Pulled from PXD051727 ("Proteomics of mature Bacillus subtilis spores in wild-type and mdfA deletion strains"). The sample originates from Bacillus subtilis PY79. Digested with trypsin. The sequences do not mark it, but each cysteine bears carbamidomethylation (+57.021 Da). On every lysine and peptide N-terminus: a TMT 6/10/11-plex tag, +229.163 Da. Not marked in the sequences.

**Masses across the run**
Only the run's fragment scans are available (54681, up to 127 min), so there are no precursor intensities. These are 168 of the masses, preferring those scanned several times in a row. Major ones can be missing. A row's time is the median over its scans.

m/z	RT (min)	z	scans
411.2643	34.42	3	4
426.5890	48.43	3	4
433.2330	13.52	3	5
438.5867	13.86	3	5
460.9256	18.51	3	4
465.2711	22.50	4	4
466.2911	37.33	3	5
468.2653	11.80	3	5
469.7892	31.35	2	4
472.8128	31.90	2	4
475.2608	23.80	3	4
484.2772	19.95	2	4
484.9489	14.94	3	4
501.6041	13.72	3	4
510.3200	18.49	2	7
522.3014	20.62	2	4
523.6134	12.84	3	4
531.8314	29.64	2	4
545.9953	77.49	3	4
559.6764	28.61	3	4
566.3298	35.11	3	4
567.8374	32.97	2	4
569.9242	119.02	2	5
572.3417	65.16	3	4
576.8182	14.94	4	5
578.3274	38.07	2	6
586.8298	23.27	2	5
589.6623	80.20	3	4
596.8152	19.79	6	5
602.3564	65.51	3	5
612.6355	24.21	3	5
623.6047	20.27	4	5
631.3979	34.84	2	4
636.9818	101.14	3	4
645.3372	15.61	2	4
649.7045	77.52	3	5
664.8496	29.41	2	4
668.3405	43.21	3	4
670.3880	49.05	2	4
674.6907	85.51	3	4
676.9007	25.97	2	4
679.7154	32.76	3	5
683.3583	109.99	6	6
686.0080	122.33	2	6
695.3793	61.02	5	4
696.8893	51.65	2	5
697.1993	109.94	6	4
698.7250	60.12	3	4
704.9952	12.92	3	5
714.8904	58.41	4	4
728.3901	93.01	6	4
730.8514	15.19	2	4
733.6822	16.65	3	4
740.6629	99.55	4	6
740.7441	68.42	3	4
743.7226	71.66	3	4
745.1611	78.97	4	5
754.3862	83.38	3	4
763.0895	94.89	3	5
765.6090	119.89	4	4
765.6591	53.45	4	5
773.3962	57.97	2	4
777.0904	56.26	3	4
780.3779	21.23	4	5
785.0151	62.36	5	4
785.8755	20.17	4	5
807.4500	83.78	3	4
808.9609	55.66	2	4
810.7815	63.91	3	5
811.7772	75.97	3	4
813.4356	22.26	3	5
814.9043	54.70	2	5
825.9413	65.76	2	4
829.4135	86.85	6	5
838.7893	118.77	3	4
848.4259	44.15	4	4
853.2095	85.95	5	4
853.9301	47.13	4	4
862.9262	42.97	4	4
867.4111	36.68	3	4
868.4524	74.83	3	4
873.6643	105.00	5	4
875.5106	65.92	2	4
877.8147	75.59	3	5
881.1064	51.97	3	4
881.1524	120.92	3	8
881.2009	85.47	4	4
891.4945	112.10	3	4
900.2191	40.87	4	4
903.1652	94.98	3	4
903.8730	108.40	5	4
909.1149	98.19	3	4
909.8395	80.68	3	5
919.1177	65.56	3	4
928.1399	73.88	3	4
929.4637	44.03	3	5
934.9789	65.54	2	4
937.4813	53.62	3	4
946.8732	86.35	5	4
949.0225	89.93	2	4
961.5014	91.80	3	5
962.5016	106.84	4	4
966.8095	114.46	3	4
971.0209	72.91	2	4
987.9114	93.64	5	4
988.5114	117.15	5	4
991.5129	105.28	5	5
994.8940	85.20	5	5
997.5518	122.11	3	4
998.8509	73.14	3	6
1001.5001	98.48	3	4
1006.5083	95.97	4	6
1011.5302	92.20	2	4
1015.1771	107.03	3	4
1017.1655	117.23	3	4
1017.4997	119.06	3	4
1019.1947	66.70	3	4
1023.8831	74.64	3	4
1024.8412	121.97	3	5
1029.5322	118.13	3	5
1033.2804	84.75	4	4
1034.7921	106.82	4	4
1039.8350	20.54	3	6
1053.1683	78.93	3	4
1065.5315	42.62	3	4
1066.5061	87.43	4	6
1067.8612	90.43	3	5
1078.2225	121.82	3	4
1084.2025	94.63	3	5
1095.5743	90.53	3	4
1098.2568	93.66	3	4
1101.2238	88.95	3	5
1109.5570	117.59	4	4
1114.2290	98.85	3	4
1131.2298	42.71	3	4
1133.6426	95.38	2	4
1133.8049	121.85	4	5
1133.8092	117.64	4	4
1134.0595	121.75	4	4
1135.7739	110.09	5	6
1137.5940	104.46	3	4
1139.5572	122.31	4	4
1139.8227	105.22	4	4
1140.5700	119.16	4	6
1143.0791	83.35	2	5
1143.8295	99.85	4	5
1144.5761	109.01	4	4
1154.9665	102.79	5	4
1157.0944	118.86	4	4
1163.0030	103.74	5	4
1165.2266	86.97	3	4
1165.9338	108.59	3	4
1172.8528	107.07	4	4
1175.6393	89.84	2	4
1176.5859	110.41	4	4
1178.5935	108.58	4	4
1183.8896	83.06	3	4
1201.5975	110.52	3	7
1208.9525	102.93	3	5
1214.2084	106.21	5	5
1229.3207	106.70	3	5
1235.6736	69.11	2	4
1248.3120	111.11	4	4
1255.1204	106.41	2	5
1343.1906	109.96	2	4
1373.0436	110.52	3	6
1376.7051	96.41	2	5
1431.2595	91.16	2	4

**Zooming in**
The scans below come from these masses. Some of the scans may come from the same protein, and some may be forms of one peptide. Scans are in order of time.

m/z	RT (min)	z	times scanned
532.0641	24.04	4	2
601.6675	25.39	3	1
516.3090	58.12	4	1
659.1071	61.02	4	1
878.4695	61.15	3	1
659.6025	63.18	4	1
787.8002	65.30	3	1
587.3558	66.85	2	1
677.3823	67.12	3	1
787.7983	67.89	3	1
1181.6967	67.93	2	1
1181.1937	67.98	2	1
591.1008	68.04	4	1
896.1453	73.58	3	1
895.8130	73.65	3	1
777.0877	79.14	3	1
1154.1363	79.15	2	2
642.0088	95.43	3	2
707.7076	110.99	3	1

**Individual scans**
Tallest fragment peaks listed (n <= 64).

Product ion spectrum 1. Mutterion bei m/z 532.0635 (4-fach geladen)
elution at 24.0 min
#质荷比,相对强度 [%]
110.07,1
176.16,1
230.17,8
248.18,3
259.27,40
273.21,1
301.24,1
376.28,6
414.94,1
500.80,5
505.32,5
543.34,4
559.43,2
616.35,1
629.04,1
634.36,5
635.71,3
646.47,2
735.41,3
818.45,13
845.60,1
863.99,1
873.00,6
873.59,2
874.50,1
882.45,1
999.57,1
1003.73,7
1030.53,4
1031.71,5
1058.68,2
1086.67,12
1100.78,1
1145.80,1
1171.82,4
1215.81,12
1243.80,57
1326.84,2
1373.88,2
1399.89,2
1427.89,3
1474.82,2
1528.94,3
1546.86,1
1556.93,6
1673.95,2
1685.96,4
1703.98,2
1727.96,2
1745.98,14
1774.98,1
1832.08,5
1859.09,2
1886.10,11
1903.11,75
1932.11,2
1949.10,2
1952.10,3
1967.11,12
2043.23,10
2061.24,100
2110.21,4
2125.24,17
Match: KSKPDM[Oxidation]TEEK [0.99]
Source protein: Putative NAD(P)H nitroreductase YfhC (yfhC, O31571)
Fragment ions: 230.17 whole tag; 376.28 y1; 505.32 y2; 559.43 a1; 616.35 y3-H2O; 634.36 y3; 646.47 a2; 735.41 y4; 818.45 y5-CH4SO; 882.45 y5; 1003.73 a3; 1030.53 y7-CH4SO; 1215.81 a5; 1243.80 b5; 1326.84 b6-CH4SO; 1427.89 b7-CH4SO; 1474.82 y9-CH4SO; 1556.93 b8-CH4SO; 1685.96 b9-CH4SO; 2125.24 prec

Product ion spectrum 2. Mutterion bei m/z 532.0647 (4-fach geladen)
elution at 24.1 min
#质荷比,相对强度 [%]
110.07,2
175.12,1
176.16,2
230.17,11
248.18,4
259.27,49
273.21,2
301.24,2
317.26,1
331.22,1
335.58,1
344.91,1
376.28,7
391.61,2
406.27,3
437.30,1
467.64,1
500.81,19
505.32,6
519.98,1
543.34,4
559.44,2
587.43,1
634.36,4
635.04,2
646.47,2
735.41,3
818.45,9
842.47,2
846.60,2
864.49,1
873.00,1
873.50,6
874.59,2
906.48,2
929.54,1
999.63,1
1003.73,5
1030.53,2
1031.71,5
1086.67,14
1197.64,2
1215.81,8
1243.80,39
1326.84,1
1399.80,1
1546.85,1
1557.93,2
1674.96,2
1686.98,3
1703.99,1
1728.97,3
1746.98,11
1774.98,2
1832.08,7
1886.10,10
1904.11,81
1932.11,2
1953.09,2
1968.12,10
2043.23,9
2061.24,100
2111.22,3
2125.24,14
The same precursor as scan 1 and at about the same time. Recurring here: that scan's b5, y1, y2, y3 and y4.
Match: KSKPDM[Oxidation]TEEK [0.90]
Source protein: Putative NAD(P)H nitroreductase YfhC (yfhC, O31571)
Fragment ions: 230.17 whole tag; 376.28 y1; 505.32 y2; 559.44 a1; 587.43 b1; 634.36 y3; 646.47 a2; 735.41 y4; 818.45 y5-CH4SO; 1003.73 a3; 1030.53 y7-CH4SO; 1215.81 a5; 1243.80 b5; 1326.84 b6-CH4SO; 2125.24 prec

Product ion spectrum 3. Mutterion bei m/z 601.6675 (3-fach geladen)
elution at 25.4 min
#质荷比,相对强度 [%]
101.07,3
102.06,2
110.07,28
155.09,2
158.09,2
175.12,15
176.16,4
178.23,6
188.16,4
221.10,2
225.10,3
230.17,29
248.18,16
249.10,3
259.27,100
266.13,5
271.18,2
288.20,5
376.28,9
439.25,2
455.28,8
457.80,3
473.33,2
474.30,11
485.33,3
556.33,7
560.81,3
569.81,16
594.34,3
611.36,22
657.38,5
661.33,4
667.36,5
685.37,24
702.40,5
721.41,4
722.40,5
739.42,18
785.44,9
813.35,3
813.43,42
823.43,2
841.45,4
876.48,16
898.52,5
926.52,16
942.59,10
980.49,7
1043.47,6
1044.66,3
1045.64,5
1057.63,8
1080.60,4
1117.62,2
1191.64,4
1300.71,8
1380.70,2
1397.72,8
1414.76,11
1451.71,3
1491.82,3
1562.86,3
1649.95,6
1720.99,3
Match: PQTEQIHQHSVLR with an M+1 precursor [0.99]
Source protein: Putative NAD(P)H nitroreductase YfhC (yfhC, O31571)
Fragment ions: 101.07 immonium Q; 102.06 immonium E; 110.07 immonium H; 158.09 y1-NH3; 175.12 y1; 225.10 internal-HS; 230.17 whole tag; 266.13 internal-HQ; 271.18 y2-NH3; 288.20 y2; 455.28 b2; 474.30 y4; 556.33 b3; 594.34 y5-NH3; 611.36 y5; 657.38 a4; 667.36 b4-H2O; 685.37 b4; 721.41 y6-H2O; 722.40 y6-NH3; 739.42 y6; 785.44 a5; 813.43 b5; 876.48 y7; 898.52 a6; 926.52 b6; 1117.62 y9; 1191.64 b8; 1397.72 b10-H2O

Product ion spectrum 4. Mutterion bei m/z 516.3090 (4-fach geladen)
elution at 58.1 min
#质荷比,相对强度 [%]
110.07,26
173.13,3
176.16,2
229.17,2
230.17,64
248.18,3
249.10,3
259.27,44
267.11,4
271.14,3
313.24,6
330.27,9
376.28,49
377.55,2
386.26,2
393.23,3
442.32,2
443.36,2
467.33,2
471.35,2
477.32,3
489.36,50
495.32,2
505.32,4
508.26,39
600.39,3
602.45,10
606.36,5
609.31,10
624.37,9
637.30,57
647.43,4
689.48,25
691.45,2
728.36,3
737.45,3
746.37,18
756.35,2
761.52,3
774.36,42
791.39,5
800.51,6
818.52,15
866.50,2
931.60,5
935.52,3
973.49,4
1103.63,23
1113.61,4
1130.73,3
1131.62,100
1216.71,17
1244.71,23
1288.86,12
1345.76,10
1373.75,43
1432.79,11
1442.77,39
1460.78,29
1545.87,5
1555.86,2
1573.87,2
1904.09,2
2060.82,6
Match: YDEHKIESIIK [0.99]
Source protein: Cytochrome c-551 (cccB, O34594)
Fragment ions: 110.07 immonium H; 230.17 whole tag; 249.10 internal-EH-H2O; 267.11 internal-EH; 376.28 y1; 393.23 b1; 467.33 internal-HK-CO; 471.35 y2-H2O; 489.36 y2; 495.32 internal-HK; 508.26 b2; 600.39 internal-KIE; 602.45 y3; 606.36 internal-EHK-H2O; 609.31 a3; 624.37 internal-EHK; 637.30 b3; 689.48 y4; 737.45 internal-EHKI; 746.37 a4; 756.35 b4-H2O; 774.36 b4; 800.51 y5-H2O; 818.52 y5; 931.60 y6; 1103.63 a5; 1113.61 b5-H2O; 1131.62 b5; 1216.71 a6; 1244.71 b6; 1288.86 y7; 1345.76 a7; 1373.75 b7; 1432.79 a8; 1442.77 b8-H2O; 1460.78 b8; 1545.87 a9; 1555.86 b9-H2O; 1573.87 b9

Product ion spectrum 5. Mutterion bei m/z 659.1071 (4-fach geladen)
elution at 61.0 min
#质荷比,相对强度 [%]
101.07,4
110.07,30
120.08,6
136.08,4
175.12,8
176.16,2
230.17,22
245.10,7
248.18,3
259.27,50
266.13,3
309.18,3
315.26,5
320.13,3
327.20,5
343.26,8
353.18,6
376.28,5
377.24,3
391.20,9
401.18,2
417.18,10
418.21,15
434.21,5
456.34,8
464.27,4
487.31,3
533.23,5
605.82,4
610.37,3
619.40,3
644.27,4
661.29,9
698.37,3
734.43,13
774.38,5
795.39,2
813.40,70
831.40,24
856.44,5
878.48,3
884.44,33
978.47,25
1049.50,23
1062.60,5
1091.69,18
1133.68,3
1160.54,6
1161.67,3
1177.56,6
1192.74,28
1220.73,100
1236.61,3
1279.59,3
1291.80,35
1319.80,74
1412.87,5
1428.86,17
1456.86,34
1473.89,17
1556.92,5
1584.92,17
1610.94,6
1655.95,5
Match: ILYDKEVHQAFGLQDNER [0.99]
Source protein: Putative NAD(P)H nitroreductase YfhC (yfhC, O31571)
Fragment ions: 101.07 immonium Q; 110.07 immonium H; 120.08 immonium F; 136.08 immonium Y; 175.12 y1; 230.17 whole tag; 266.13 internal-HQ; 315.26 a1; 343.26 b1; 401.18 y3-NH3; 418.21 y3; 456.34 b2; 487.31 internal-KE; 533.23 y4; 619.40 b3; 644.27 y5-NH3; 661.29 y5; 734.43 b4; 774.38 y6; 831.40 y7; 978.47 y8; 1049.50 y9; 1091.69 b5; 1160.54 y10-NH3; 1177.56 y10; 1192.74 a6; 1220.73 b6; 1291.80 a7; 1319.80 b7; 1428.86 a8; 1456.86 b8; 1556.92 a9; 1584.92 b9; 1655.95 b10

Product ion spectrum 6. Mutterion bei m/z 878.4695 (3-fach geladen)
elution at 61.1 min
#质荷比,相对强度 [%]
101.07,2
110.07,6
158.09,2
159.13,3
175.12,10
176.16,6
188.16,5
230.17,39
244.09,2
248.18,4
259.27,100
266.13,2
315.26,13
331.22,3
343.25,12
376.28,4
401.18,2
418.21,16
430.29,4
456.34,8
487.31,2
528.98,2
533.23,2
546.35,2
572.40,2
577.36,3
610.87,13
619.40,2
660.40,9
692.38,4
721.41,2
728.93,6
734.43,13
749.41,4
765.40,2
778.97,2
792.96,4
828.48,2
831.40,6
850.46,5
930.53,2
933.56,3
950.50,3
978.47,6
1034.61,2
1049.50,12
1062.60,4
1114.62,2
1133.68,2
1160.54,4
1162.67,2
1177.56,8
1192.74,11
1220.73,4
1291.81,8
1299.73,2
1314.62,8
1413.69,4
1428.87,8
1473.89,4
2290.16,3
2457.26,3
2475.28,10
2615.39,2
Same neutral mass as scan 5, in a different charge state and at about the same time. Recurring here: that scan's b6, y1, y3, y4, y7, y8, y9 and y10.
Match: ILYDKEVHQAFGLQDNER [0.90]
Source protein: Putative NAD(P)H nitroreductase YfhC (yfhC, O31571)
Fragment ions: 101.07 immonium Q; 110.07 immonium H; 158.09 y1-NH3; 175.12 y1; 230.17 whole tag; 244.09 internal-QD; 266.13 internal-HQ; 315.26 a1; 343.25 b1; 401.18 y3-NH3; 418.21 y3; 456.34 b2; 487.31 internal-KE; 533.23 y4; 546.35 b5^2; 610.87 b6^2; 619.40 b3; 660.40 b7^2; 728.93 b8^2; 734.43 b4; 765.40 internal-YDKE; 792.96 b9^2; 828.48 b10^2; 831.40 y7; 930.53 b12^2; 950.50 y14^2; 978.47 y8; 1049.50 y9; 1160.54 y10-NH3; 1177.56 y10; 1192.74 a6; 1220.73 b6; 1314.62 y11; 1413.69 y12

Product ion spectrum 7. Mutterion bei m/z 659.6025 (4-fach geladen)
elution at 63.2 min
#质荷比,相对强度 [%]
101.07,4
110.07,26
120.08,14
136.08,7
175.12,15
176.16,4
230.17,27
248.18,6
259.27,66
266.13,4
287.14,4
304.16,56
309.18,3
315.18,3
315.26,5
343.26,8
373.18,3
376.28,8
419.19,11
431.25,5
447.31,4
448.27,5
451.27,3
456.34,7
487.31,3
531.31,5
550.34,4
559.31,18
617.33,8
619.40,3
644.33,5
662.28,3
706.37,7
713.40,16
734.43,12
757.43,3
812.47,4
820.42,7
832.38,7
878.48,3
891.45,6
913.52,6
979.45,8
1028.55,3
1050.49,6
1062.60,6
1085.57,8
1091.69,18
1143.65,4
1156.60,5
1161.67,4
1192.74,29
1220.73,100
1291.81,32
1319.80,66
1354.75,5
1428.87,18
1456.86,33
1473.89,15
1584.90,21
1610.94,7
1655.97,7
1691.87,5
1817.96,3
Match: ILYDKEVHQAFGLQDN[Deamidated]ER with an M+1 precursor [0.90]
Source protein: Putative NAD(P)H nitroreductase YfhC (yfhC, O31571)
Fragment ions: 101.07 immonium Q; 110.07 immonium H; 120.08 immonium F; 136.08 immonium Y; 175.12 y1; 230.17 whole tag; 266.13 internal-HQ; 287.14 y2-NH3; 304.16 y2; 315.26 a1; 343.26 b1; 419.19 y3; 456.34 b2; 487.31 internal-KE; 619.40 b3; 662.28 y5; 734.43 b4; 832.38 y7; 979.45 y8; 1050.49 y9; 1091.69 b5; 1192.74 a6; 1220.73 b6; 1291.81 a7; 1319.80 b7; 1428.87 a8; 1456.86 b8; 1655.97 b10

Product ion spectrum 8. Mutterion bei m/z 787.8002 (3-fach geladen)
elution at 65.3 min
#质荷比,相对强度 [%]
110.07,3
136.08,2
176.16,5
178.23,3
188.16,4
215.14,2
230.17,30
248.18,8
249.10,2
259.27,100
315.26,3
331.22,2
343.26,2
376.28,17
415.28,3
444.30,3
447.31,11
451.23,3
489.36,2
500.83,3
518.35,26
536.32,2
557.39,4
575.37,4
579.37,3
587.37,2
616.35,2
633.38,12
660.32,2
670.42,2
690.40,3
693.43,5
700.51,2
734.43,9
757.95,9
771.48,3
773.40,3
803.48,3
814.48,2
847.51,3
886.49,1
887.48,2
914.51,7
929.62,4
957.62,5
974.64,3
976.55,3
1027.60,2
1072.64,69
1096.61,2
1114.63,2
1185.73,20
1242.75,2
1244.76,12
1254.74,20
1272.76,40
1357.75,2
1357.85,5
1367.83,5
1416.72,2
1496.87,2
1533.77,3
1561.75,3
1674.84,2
Match: LKEQDLSIELTDAAK [0.99]
Source protein: Negative regulator of genetic competence ClpC/MecB (clpC, P37571)
Fragment ions: 215.14 internal-LT; 230.17 whole tag; 315.26 a1; 343.26 b1; 376.28 y1; 415.28 b3^2; 447.31 y2; 518.35 y3; 616.35 y4-NH3; 633.38 y4; 693.43 b8^2; 700.51 b2; 734.43 y5; 757.95 b9^2; 814.48 b10^2; 847.51 y6; 929.62 a4; 957.62 b4; 976.55 y7; 1072.64 b5; 1185.73 b6; 1244.76 a7; 1254.74 b7-H2O; 1272.76 b7; 1367.83 b8-H2O; 1496.87 b9-H2O

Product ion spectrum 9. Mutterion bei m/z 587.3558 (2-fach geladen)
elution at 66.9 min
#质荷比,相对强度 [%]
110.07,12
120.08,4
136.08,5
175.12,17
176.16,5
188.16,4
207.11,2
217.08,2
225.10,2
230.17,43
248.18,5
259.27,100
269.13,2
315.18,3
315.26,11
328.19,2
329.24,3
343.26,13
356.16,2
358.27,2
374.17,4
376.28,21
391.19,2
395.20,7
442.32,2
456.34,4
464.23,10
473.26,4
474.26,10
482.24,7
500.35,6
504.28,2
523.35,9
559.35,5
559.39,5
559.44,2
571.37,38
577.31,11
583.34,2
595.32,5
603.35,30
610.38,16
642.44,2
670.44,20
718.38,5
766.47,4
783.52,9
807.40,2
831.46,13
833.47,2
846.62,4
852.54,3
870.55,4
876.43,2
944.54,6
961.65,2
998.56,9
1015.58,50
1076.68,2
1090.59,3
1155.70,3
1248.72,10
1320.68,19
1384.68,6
Match: IIDVLSER [0.99]
Source protein: Uracil-DNA glycosylase (ung, P39615)
Fragment ions: 175.12 y1; 230.17 whole tag; 315.26 a1; 328.19 internal-IDV; 343.26 b1; 374.17 y3-NH3; 391.19 y3; 456.34 b2; 504.28 y4; 571.37 b3; 603.35 y5; 642.44 a4; 670.44 b4; 718.38 y6; 783.52 b5; 831.46 y7; 852.54 b6-H2O; 870.55 b6

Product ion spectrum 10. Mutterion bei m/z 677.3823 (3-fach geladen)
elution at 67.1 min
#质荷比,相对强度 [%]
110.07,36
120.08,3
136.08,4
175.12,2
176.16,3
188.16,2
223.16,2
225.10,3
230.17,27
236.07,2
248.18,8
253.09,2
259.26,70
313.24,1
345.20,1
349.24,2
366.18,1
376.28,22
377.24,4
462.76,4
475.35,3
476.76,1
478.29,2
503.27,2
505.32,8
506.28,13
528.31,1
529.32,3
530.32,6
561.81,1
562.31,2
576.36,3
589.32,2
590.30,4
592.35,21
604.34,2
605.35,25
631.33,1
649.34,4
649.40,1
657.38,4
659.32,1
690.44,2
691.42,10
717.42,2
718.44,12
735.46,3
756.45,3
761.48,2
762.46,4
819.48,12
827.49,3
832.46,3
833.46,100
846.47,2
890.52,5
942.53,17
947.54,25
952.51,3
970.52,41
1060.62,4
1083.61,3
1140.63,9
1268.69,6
Match: FEVIDHIGAGAVSEK [0.99]
Source protein: Molybdopterin molybdenumtransferase (moeA, O31703)
Fragment ions: 110.07 immonium H; 120.08 immonium F; 225.10 internal-DH-CO; 230.17 whole tag; 253.09 internal-DH; 349.24 a1; 366.18 internal-IDH; 376.28 y1; 377.24 b1; 476.76 b6-H2O^2; 478.29 a2; 505.32 y2; 506.28 b2; 561.81 b8-H2O^2; 592.35 y3; 605.35 b3; 690.44 a4; 691.42 y4; 718.44 b4; 762.46 y5; 819.48 y6; 833.46 b5; 890.52 y7; 942.53 a6; 947.54 y8; 952.51 b6-H2O; 970.52 b6; 1060.62 y9; 1083.61 b7; 1140.63 b8; 1268.69 b10

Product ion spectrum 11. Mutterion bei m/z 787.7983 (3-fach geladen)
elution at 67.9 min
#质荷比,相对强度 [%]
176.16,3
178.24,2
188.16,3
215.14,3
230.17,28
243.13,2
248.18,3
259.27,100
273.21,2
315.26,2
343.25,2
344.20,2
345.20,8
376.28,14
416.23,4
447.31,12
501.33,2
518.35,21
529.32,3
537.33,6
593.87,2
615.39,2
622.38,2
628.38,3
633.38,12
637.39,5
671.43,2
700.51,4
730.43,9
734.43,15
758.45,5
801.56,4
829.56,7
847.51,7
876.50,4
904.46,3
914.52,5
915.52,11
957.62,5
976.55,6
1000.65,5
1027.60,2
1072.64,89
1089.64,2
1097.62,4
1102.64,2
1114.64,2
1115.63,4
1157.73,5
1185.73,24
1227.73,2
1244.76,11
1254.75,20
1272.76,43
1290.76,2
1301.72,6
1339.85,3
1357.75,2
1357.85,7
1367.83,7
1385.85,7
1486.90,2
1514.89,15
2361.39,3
The same precursor as scan 8, but 3 min later. The peaks in common include scan 8's b7, y1, y2, y3, y4, y5, y6 and y7.
Match: LKEQDLSIELTDAAK [0.99]
Source protein: Negative regulator of genetic competence ClpC/MecB (clpC, P37571)
Fragment ions: 215.14 internal-LT; 230.17 whole tag; 243.13 internal-IE; 315.26 a1; 343.25 b1; 376.28 y1; 447.31 y2; 518.35 y3; 633.38 y4; 700.51 b2; 734.43 y5; 801.56 a3; 829.56 b3; 847.51 y6; 957.62 b4; 976.55 y7; 1072.64 b5; 1089.64 y8; 1157.73 a6; 1185.73 b6; 1244.76 a7; 1254.75 b7-H2O; 1272.76 b7; 1357.85 a8; 1367.83 b8-H2O; 1385.85 b8; 1486.90 a9; 1514.89 b9; 2361.39 prec

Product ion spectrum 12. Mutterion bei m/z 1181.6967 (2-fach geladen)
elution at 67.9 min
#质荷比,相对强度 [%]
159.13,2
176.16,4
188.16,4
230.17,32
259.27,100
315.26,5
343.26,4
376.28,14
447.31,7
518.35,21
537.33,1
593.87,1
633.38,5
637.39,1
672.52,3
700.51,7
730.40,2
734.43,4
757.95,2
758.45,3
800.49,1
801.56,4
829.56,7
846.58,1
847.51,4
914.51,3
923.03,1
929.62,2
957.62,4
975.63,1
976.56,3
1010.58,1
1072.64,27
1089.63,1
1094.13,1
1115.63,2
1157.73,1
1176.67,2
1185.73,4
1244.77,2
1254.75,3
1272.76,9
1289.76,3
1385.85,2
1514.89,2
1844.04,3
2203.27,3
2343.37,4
Match: LKEQDLSIELTDAAK with an M+1 precursor [0.99]
Source protein: Negative regulator of genetic competence ClpC/MecB (clpC, P37571)
Fragment ions: 230.17 whole tag; 315.26 a1; 343.26 b1; 376.28 y1; 447.31 y2; 518.35 y3; 633.38 y4; 672.52 a2; 700.51 b2; 730.40 internal-KEQD; 734.43 y5; 757.95 b9^2; 758.45 b9^2+i; 801.56 a3; 829.56 b3; 847.51 y6; 929.62 a4; 957.62 b4; 976.56 y7; 1072.64 b5; 1089.63 y8; 1157.73 a6; 1176.67 y9; 1185.73 b6; 1244.77 a7; 1254.75 b7-H2O; 1272.76 b7; 1289.76 y10; 1385.85 b8; 1514.89 b9; 1844.04 b12

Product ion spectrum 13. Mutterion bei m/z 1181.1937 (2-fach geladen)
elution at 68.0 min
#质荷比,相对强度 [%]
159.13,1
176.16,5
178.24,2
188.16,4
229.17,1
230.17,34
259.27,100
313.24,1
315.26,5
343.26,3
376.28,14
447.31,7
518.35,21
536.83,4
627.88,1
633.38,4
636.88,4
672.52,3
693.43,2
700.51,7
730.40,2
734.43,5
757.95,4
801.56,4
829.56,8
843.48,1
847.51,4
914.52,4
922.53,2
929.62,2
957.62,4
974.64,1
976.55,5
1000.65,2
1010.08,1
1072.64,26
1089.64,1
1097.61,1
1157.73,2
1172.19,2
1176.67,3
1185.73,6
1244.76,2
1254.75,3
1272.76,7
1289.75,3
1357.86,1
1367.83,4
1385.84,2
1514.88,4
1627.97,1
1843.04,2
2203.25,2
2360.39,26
The same neutral mass as scan 11, in a different charge state and at about the same time. The peaks in common include scan 11's y1, y2, y3, y4, y5, y6, y7 and y8.
Match: LKEQDLSIELTDAAK [0.99]
Source protein: Negative regulator of genetic competence ClpC/MecB (clpC, P37571)
Fragment ions: 230.17 whole tag; 315.26 a1; 343.26 b1; 376.28 y1; 447.31 y2; 518.35 y3; 627.88 b7-H2O^2; 633.38 y4; 636.88 b7^2; 672.52 a2; 693.43 b8^2; 700.51 b2; 730.40 internal-KEQD; 734.43 y5; 757.95 b9^2; 801.56 a3; 829.56 b3; 847.51 y6; 922.53 b12^2; 929.62 a4; 957.62 b4; 976.55 y7; 1010.08 y14^2; 1072.64 b5; 1089.64 y8; 1157.73 a6; 1172.19 prec-H2O^2; 1176.67 y9; 1185.73 b6; 1244.76 a7; 1254.75 b7-H2O; 1272.76 b7; 1289.75 y10; 1367.83 b8-H2O; 1385.84 b8; 1514.88 b9; 1627.97 b10

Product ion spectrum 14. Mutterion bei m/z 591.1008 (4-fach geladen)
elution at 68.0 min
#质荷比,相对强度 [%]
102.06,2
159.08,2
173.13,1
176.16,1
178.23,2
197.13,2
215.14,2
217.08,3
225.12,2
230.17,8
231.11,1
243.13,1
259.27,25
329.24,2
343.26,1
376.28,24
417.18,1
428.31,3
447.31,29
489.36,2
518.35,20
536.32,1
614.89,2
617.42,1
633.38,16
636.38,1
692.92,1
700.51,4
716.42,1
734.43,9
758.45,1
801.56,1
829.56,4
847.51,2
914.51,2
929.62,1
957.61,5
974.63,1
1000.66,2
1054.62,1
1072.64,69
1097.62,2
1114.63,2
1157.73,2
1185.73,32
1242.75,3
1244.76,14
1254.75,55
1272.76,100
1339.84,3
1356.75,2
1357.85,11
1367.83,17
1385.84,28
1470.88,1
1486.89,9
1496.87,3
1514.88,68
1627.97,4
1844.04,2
The same neutral mass as scan 11, in a different charge state and at about the same time. The peaks in common include scan 11's b8, b9, y1, y2, y3, y4, y5 and y6.
Match: LKEQDLSIELTDAAK [0.99]
Source protein: Negative regulator of genetic competence ClpC/MecB (clpC, P37571)
Fragment ions: 102.06 immonium E; 197.13 internal-LT-H2O; 215.14 internal-LT; 217.08 internal-TD; 225.12 internal-IE-H2O; 230.17 whole tag; 243.13 internal-IE; 343.26 b1; 376.28 y1; 447.31 y2; 518.35 y3; 633.38 y4; 700.51 b2; 716.42 y5-H2O; 734.43 y5; 801.56 a3; 829.56 b3; 847.51 y6; 929.62 a4; 957.61 b4; 1054.62 b5-H2O; 1072.64 b5; 1157.73 a6; 1185.73 b6; 1244.76 a7; 1254.75 b7-H2O; 1272.76 b7; 1357.85 a8; 1367.83 b8-H2O; 1385.84 b8; 1486.89 a9; 1496.87 b9-H2O; 1514.88 b9; 1627.97 b10; 1844.04 b12

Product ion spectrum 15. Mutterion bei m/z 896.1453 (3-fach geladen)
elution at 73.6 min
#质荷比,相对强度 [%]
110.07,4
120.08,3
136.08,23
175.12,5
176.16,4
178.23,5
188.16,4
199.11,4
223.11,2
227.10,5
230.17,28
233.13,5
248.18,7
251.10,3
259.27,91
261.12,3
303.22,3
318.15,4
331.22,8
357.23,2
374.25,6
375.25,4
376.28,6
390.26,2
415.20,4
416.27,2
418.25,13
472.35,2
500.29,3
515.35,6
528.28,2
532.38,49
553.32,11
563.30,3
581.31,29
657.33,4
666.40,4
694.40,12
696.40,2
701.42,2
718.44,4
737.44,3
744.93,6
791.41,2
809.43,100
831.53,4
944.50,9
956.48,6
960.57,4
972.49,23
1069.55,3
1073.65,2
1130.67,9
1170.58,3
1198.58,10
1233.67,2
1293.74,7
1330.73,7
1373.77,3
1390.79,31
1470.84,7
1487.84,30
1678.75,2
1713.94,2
Match: TSYIDYPEPPYGLEIADKR with an M+1 precursor [0.99]
Source protein: Uncharacterized protein YtlQ (ytlQ, O34471)
Fragment ions: 136.08 immonium Y; 175.12 y1; 199.11 internal-PE-CO; 223.11 internal-SY-CO; 227.10 internal-PE; 230.17 whole tag; 233.13 internal-YP-CO; 251.10 internal-SY; 261.12 internal-YP; 303.22 a1; 318.15 internal-PYG; 331.22 b1; 390.26 a2; 415.20 internal-PPYG; 416.27 y5^2; 418.25 b2; 515.35 y2-NH3; 528.28 internal-PPYGL; 532.38 y2; 553.32 a3; 563.30 b3-H2O; 581.31 b3; 657.33 internal-PPYGLE; 666.40 a4; 694.40 b4; 701.42 y4-NH3; 718.44 y4; 791.41 b5-H2O; 809.43 b5; 831.53 y5; 944.50 a6; 960.57 y6; 972.49 b6; 1069.55 b7; 1073.65 y7; 1130.67 y8; 1198.58 b8; 1293.74 y9; 1373.77 y10-NH3; 1390.79 y10; 1487.84 y11; 1713.94 y13

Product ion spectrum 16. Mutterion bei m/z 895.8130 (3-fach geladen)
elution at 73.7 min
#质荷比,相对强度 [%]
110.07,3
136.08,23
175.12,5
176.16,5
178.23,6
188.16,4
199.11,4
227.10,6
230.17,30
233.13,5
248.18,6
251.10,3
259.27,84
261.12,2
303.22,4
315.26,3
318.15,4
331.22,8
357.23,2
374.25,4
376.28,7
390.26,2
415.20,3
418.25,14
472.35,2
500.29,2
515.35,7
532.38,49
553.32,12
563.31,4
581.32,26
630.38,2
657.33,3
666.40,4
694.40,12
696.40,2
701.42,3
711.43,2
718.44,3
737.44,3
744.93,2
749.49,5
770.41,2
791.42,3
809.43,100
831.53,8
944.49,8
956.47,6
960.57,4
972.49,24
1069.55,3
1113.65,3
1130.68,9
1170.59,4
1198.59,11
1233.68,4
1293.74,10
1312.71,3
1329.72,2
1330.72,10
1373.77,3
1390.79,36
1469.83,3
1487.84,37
Match: TSYIDYPEPPYGLEIADKR [0.99]
Source protein: Uncharacterized protein YtlQ (ytlQ, O34471)
Fragment ions: 136.08 immonium Y; 175.12 y1; 199.11 internal-PE-CO; 227.10 internal-PE; 230.17 whole tag; 233.13 internal-YP-CO; 251.10 internal-SY; 261.12 internal-YP; 303.22 a1; 318.15 internal-PYG; 331.22 b1; 390.26 a2; 415.20 internal-PPYG; 418.25 b2; 515.35 y2-NH3; 532.38 y2; 553.32 a3; 563.31 b3-H2O; 581.32 b3; 630.38 y3-NH3; 657.33 internal-PPYGLE; 666.40 a4; 694.40 b4; 701.42 y4-NH3; 718.44 y4; 791.42 b5-H2O; 809.43 b5; 831.53 y5; 944.49 a6; 960.57 y6; 972.49 b6; 1069.55 b7; 1113.65 y8-NH3; 1130.68 y8; 1170.59 a8; 1198.59 b8; 1293.74 y9; 1373.77 y10-NH3; 1390.79 y10; 1469.83 y11-H2O; 1487.84 y11

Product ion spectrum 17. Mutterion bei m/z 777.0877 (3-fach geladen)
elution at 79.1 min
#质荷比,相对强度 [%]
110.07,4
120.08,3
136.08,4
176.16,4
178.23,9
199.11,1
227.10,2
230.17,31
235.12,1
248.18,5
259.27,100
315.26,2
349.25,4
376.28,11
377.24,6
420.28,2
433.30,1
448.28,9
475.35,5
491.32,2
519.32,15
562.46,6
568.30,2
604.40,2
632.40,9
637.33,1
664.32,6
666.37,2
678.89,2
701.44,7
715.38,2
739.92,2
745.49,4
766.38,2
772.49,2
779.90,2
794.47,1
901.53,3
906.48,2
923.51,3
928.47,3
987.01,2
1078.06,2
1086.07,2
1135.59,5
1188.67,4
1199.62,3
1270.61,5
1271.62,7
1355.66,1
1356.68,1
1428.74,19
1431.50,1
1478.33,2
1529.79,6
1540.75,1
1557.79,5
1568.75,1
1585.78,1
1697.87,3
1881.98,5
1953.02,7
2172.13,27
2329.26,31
Match: FAAIIQTGYPDEAPEVK, carrying a sodium ion in place of a proton (+21.982 Da) at an undetermined site [0.90]
Source protein: Putative NAD(P)H nitroreductase YfhC (yfhC, O31571)
Fragment ions: 120.08 immonium F; 136.08 immonium Y; 230.17 whole tag; 349.25 a1; 376.28 y1; 377.24 b1; 420.28 a2; 448.28 b2; 475.35 y2; 491.32 a3; 519.32 b3; 568.30 y8^2; 632.40 b4; 701.44 y4; 745.49 b5; 772.49 y5; 906.48 y6-NH3; 923.51 y6; 1135.59 y8; 1529.79 a12; 1540.75 b12-NH3; 1557.79 b12; 1697.87 y13; 1881.98 y15; 1953.02 y16; 2329.26 prec

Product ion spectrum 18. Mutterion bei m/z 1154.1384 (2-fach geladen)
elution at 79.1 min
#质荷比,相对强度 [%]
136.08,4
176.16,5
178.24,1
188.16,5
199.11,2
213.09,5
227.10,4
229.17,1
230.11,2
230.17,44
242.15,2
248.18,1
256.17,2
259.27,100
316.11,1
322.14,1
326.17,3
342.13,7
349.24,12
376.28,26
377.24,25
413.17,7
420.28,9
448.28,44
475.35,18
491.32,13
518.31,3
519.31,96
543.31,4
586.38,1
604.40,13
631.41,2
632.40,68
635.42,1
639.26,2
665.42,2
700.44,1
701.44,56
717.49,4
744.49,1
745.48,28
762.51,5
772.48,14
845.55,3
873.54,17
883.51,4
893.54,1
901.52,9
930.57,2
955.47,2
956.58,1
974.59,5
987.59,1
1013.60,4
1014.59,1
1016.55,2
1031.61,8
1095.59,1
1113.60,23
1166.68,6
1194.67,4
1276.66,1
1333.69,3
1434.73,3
Relative to scan 17, the neutral mass is about 21.98 Da lighter. Shared peaks include scan 17's b2, b3, b4, b5, y1, y2, y4 and y5. Shifted by that mass: scan 17's y6 to 901.52, y8 to 1113.60.
Match: FAAIIQTGYPDEAPEVK [0.99]
Source protein: Putative NAD(P)H nitroreductase YfhC (yfhC, O31571)
Fragment ions: 136.08 immonium Y; 199.11 internal-PE-CO; 213.09 internal-PD; 227.10 internal-PE; 230.11 internal-QT; 230.17 whole tag; 242.15 internal-IQ; 256.17 internal-AAI; 316.11 internal-DEA; 322.14 internal-TGY; 326.17 internal-PEV; 342.13 internal-PDE; 349.24 a1; 376.28 y1; 377.24 b1; 413.17 internal-PDEA; 420.28 a2; 448.28 b2; 475.35 y2; 491.32 a3; 519.31 b3; 586.38 y3-H2O; 604.40 a4; 632.40 b4; 639.26 internal-PDEAPE; 701.44 y4; 717.49 a5; 745.48 b5; 772.48 y5; 845.55 a6; 873.54 b6; 883.51 y6-H2O; 901.52 y6; 956.58 b7-H2O; 974.59 b7; 1013.60 b8-H2O; 1014.59 b8-NH3; 1016.55 y7; 1031.61 b8; 1095.59 y8-H2O; 1113.60 y8; 1166.68 a9; 1194.67 b9; 1276.66 y9; 1333.69 y10; 1434.73 y11

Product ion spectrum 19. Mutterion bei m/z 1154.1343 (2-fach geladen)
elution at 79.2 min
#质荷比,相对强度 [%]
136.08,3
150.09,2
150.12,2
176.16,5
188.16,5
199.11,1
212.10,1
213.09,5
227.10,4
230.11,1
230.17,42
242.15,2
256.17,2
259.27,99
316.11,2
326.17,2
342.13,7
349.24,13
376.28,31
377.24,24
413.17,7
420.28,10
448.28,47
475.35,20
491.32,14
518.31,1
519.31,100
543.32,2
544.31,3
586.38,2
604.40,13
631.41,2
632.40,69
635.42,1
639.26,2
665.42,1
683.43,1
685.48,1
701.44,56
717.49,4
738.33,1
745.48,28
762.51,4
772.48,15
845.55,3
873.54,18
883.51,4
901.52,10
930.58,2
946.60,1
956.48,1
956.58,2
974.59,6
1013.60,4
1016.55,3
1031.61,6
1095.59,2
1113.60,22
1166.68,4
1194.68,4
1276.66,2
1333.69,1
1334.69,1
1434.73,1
The same precursor as scan 18 and at about the same time. The peaks in common include that scan's y4, y5, y6, y7, y8, y9, y10 and y11.
Match: FAAIIQTGYPDEAPEVK [0.99]
Source protein: Putative NAD(P)H nitroreductase YfhC (yfhC, O31571)
Fragment ions: 136.08 immonium Y; 199.11 internal-PE-CO; 212.10 internal-QT-H2O; 213.09 internal-PD; 227.10 internal-PE; 230.11 internal-QT; 230.17 whole tag; 242.15 internal-IQ; 256.17 internal-AAI; 316.11 internal-DEA; 326.17 internal-PEV; 342.13 internal-PDE; 349.24 a1; 376.28 y1; 377.24 b1; 413.17 internal-PDEA; 420.28 a2; 448.28 b2; 475.35 y2; 491.32 a3; 519.31 b3; 586.38 y3-H2O; 604.40 a4; 632.40 b4; 639.26 internal-PDEAPE; 683.43 y4-H2O; 701.44 y4; 717.49 a5; 745.48 b5; 772.48 y5; 845.55 a6; 873.54 b6; 883.51 y6-H2O; 901.52 y6; 946.60 a7; 956.58 b7-H2O; 974.59 b7; 1013.60 b8-H2O; 1016.55 y7; 1031.61 b8; 1095.59 y8-H2O; 1113.60 y8; 1166.68 a9; 1194.68 b9; 1276.66 y9; 1333.69 y10; 1334.69 y10+i; 1434.73 y11

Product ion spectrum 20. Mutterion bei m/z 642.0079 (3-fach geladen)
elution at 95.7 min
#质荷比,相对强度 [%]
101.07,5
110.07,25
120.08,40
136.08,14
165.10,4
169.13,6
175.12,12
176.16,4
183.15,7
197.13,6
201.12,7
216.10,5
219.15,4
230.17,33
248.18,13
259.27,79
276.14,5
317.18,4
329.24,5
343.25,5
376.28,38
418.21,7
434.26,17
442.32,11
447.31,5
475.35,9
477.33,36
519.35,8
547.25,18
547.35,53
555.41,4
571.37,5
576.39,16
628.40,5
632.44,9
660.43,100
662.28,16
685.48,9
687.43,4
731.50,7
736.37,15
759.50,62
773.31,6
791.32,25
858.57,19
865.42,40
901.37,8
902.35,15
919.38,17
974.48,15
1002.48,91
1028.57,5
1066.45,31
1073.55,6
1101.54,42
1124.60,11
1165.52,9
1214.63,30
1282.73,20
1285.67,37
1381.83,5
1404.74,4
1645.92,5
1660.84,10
Match: GFLLVVFQEDENER [0.99]
Source protein: Putative NAD(P)H nitroreductase YfhC (yfhC, O31571)
Fragment ions: 101.07 immonium Q; 120.08 immonium F; 175.12 y1; 230.17 whole tag; 418.21 y3; 434.26 b2; 519.35 a3; 547.25 y4; 547.35 b3; 632.44 a4; 660.43 b4; 662.28 y5; 731.50 a5; 759.50 b5; 773.31 y6-H2O; 791.32 y6; 858.57 b6; 901.37 y7-H2O; 902.35 y7-NH3; 919.38 y7; 1066.45 y8; 1165.52 y9

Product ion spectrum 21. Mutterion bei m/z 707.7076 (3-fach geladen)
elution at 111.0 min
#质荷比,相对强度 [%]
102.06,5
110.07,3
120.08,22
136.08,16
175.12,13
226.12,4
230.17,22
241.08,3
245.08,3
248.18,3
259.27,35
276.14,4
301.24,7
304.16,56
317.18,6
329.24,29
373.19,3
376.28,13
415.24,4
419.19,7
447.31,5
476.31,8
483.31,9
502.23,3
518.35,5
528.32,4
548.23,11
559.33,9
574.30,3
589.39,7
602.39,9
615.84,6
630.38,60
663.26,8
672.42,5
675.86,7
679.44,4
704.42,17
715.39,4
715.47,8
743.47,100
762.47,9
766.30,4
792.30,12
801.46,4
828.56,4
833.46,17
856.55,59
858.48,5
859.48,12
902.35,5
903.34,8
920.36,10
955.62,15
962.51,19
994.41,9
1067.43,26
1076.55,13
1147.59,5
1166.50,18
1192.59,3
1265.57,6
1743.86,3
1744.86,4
Match: VPGFLLVVFQEDEN[Deamidated]ER [0.99]
Source protein: Putative NAD(P)H nitroreductase YfhC (yfhC, O31571)
Fragment ions: 102.06 immonium E; 120.08 immonium F; 175.12 y1; 230.17 whole tag; 245.08 internal-ED; 276.14 internal-FQ; 301.24 a1; 304.16 y2; 329.24 b1; 415.24 internal-PGFL; 419.19 y3; 483.31 b3; 528.32 internal-PGFLL; 548.23 y4; 602.39 a4; 630.38 b4; 663.26 y5; 715.47 a5; 743.47 b5; 792.30 y6; 828.56 a6; 856.55 b6; 902.35 y7-H2O; 903.34 y7-NH3; 920.36 y7; 955.62 b7; 1067.43 y8; 1166.50 y9; 1265.57 y10

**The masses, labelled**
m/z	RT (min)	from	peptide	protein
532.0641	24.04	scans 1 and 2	KSKPDM[Oxidation]TEEK	yfhC
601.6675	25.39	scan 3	PQTEQIHQHSVLR with an M+1 precursor	yfhC
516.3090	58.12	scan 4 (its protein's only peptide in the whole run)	YDEHKIESIIK	cccB (rests on one peptide)
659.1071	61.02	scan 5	ILYDKEVHQAFGLQDNER	yfhC
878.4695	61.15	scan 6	ILYDKEVHQAFGLQDNER	yfhC
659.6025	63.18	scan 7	ILYDKEVHQAFGLQDN[Deamidated]ER with an M+1 precursor	yfhC
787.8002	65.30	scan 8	LKEQDLSIELTDAAK	clpC
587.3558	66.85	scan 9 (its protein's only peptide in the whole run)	IIDVLSER	ung (rests on one peptide)
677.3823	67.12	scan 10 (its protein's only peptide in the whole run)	FEVIDHIGAGAVSEK	moeA (rests on one peptide)
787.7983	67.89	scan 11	LKEQDLSIELTDAAK	clpC
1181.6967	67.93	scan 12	LKEQDLSIELTDAAK with an M+1 precursor	clpC
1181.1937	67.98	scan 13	LKEQDLSIELTDAAK	clpC
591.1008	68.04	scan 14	LKEQDLSIELTDAAK	clpC
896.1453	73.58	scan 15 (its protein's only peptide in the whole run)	TSYIDYPEPPYGLEIADKR with an M+1 precursor	ytlQ (rests on one peptide)
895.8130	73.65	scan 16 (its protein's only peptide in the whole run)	TSYIDYPEPPYGLEIADKR	ytlQ (rests on one peptide)
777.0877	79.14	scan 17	FAAIIQTGYPDEAPEVK with a sodium ion in place of a proton (+21.982 Da) (unlocalised)	yfhC
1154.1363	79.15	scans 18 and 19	FAAIIQTGYPDEAPEVK	yfhC
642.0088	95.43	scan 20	GFLLVVFQEDENER	yfhC
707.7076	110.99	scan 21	VPGFLLVVFQEDEN[Deamidated]ER	yfhC

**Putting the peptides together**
- Scans 1, 2, 3, 5, 6, 7, 17, 18, 19, 20 and 21: 6 peptides of Putative NAD(P)H nitroreductase YfhC (yfhC, O31571). These scans cover residues 2-14, 79-88, 99-114 and 148-182 of its 194 residues.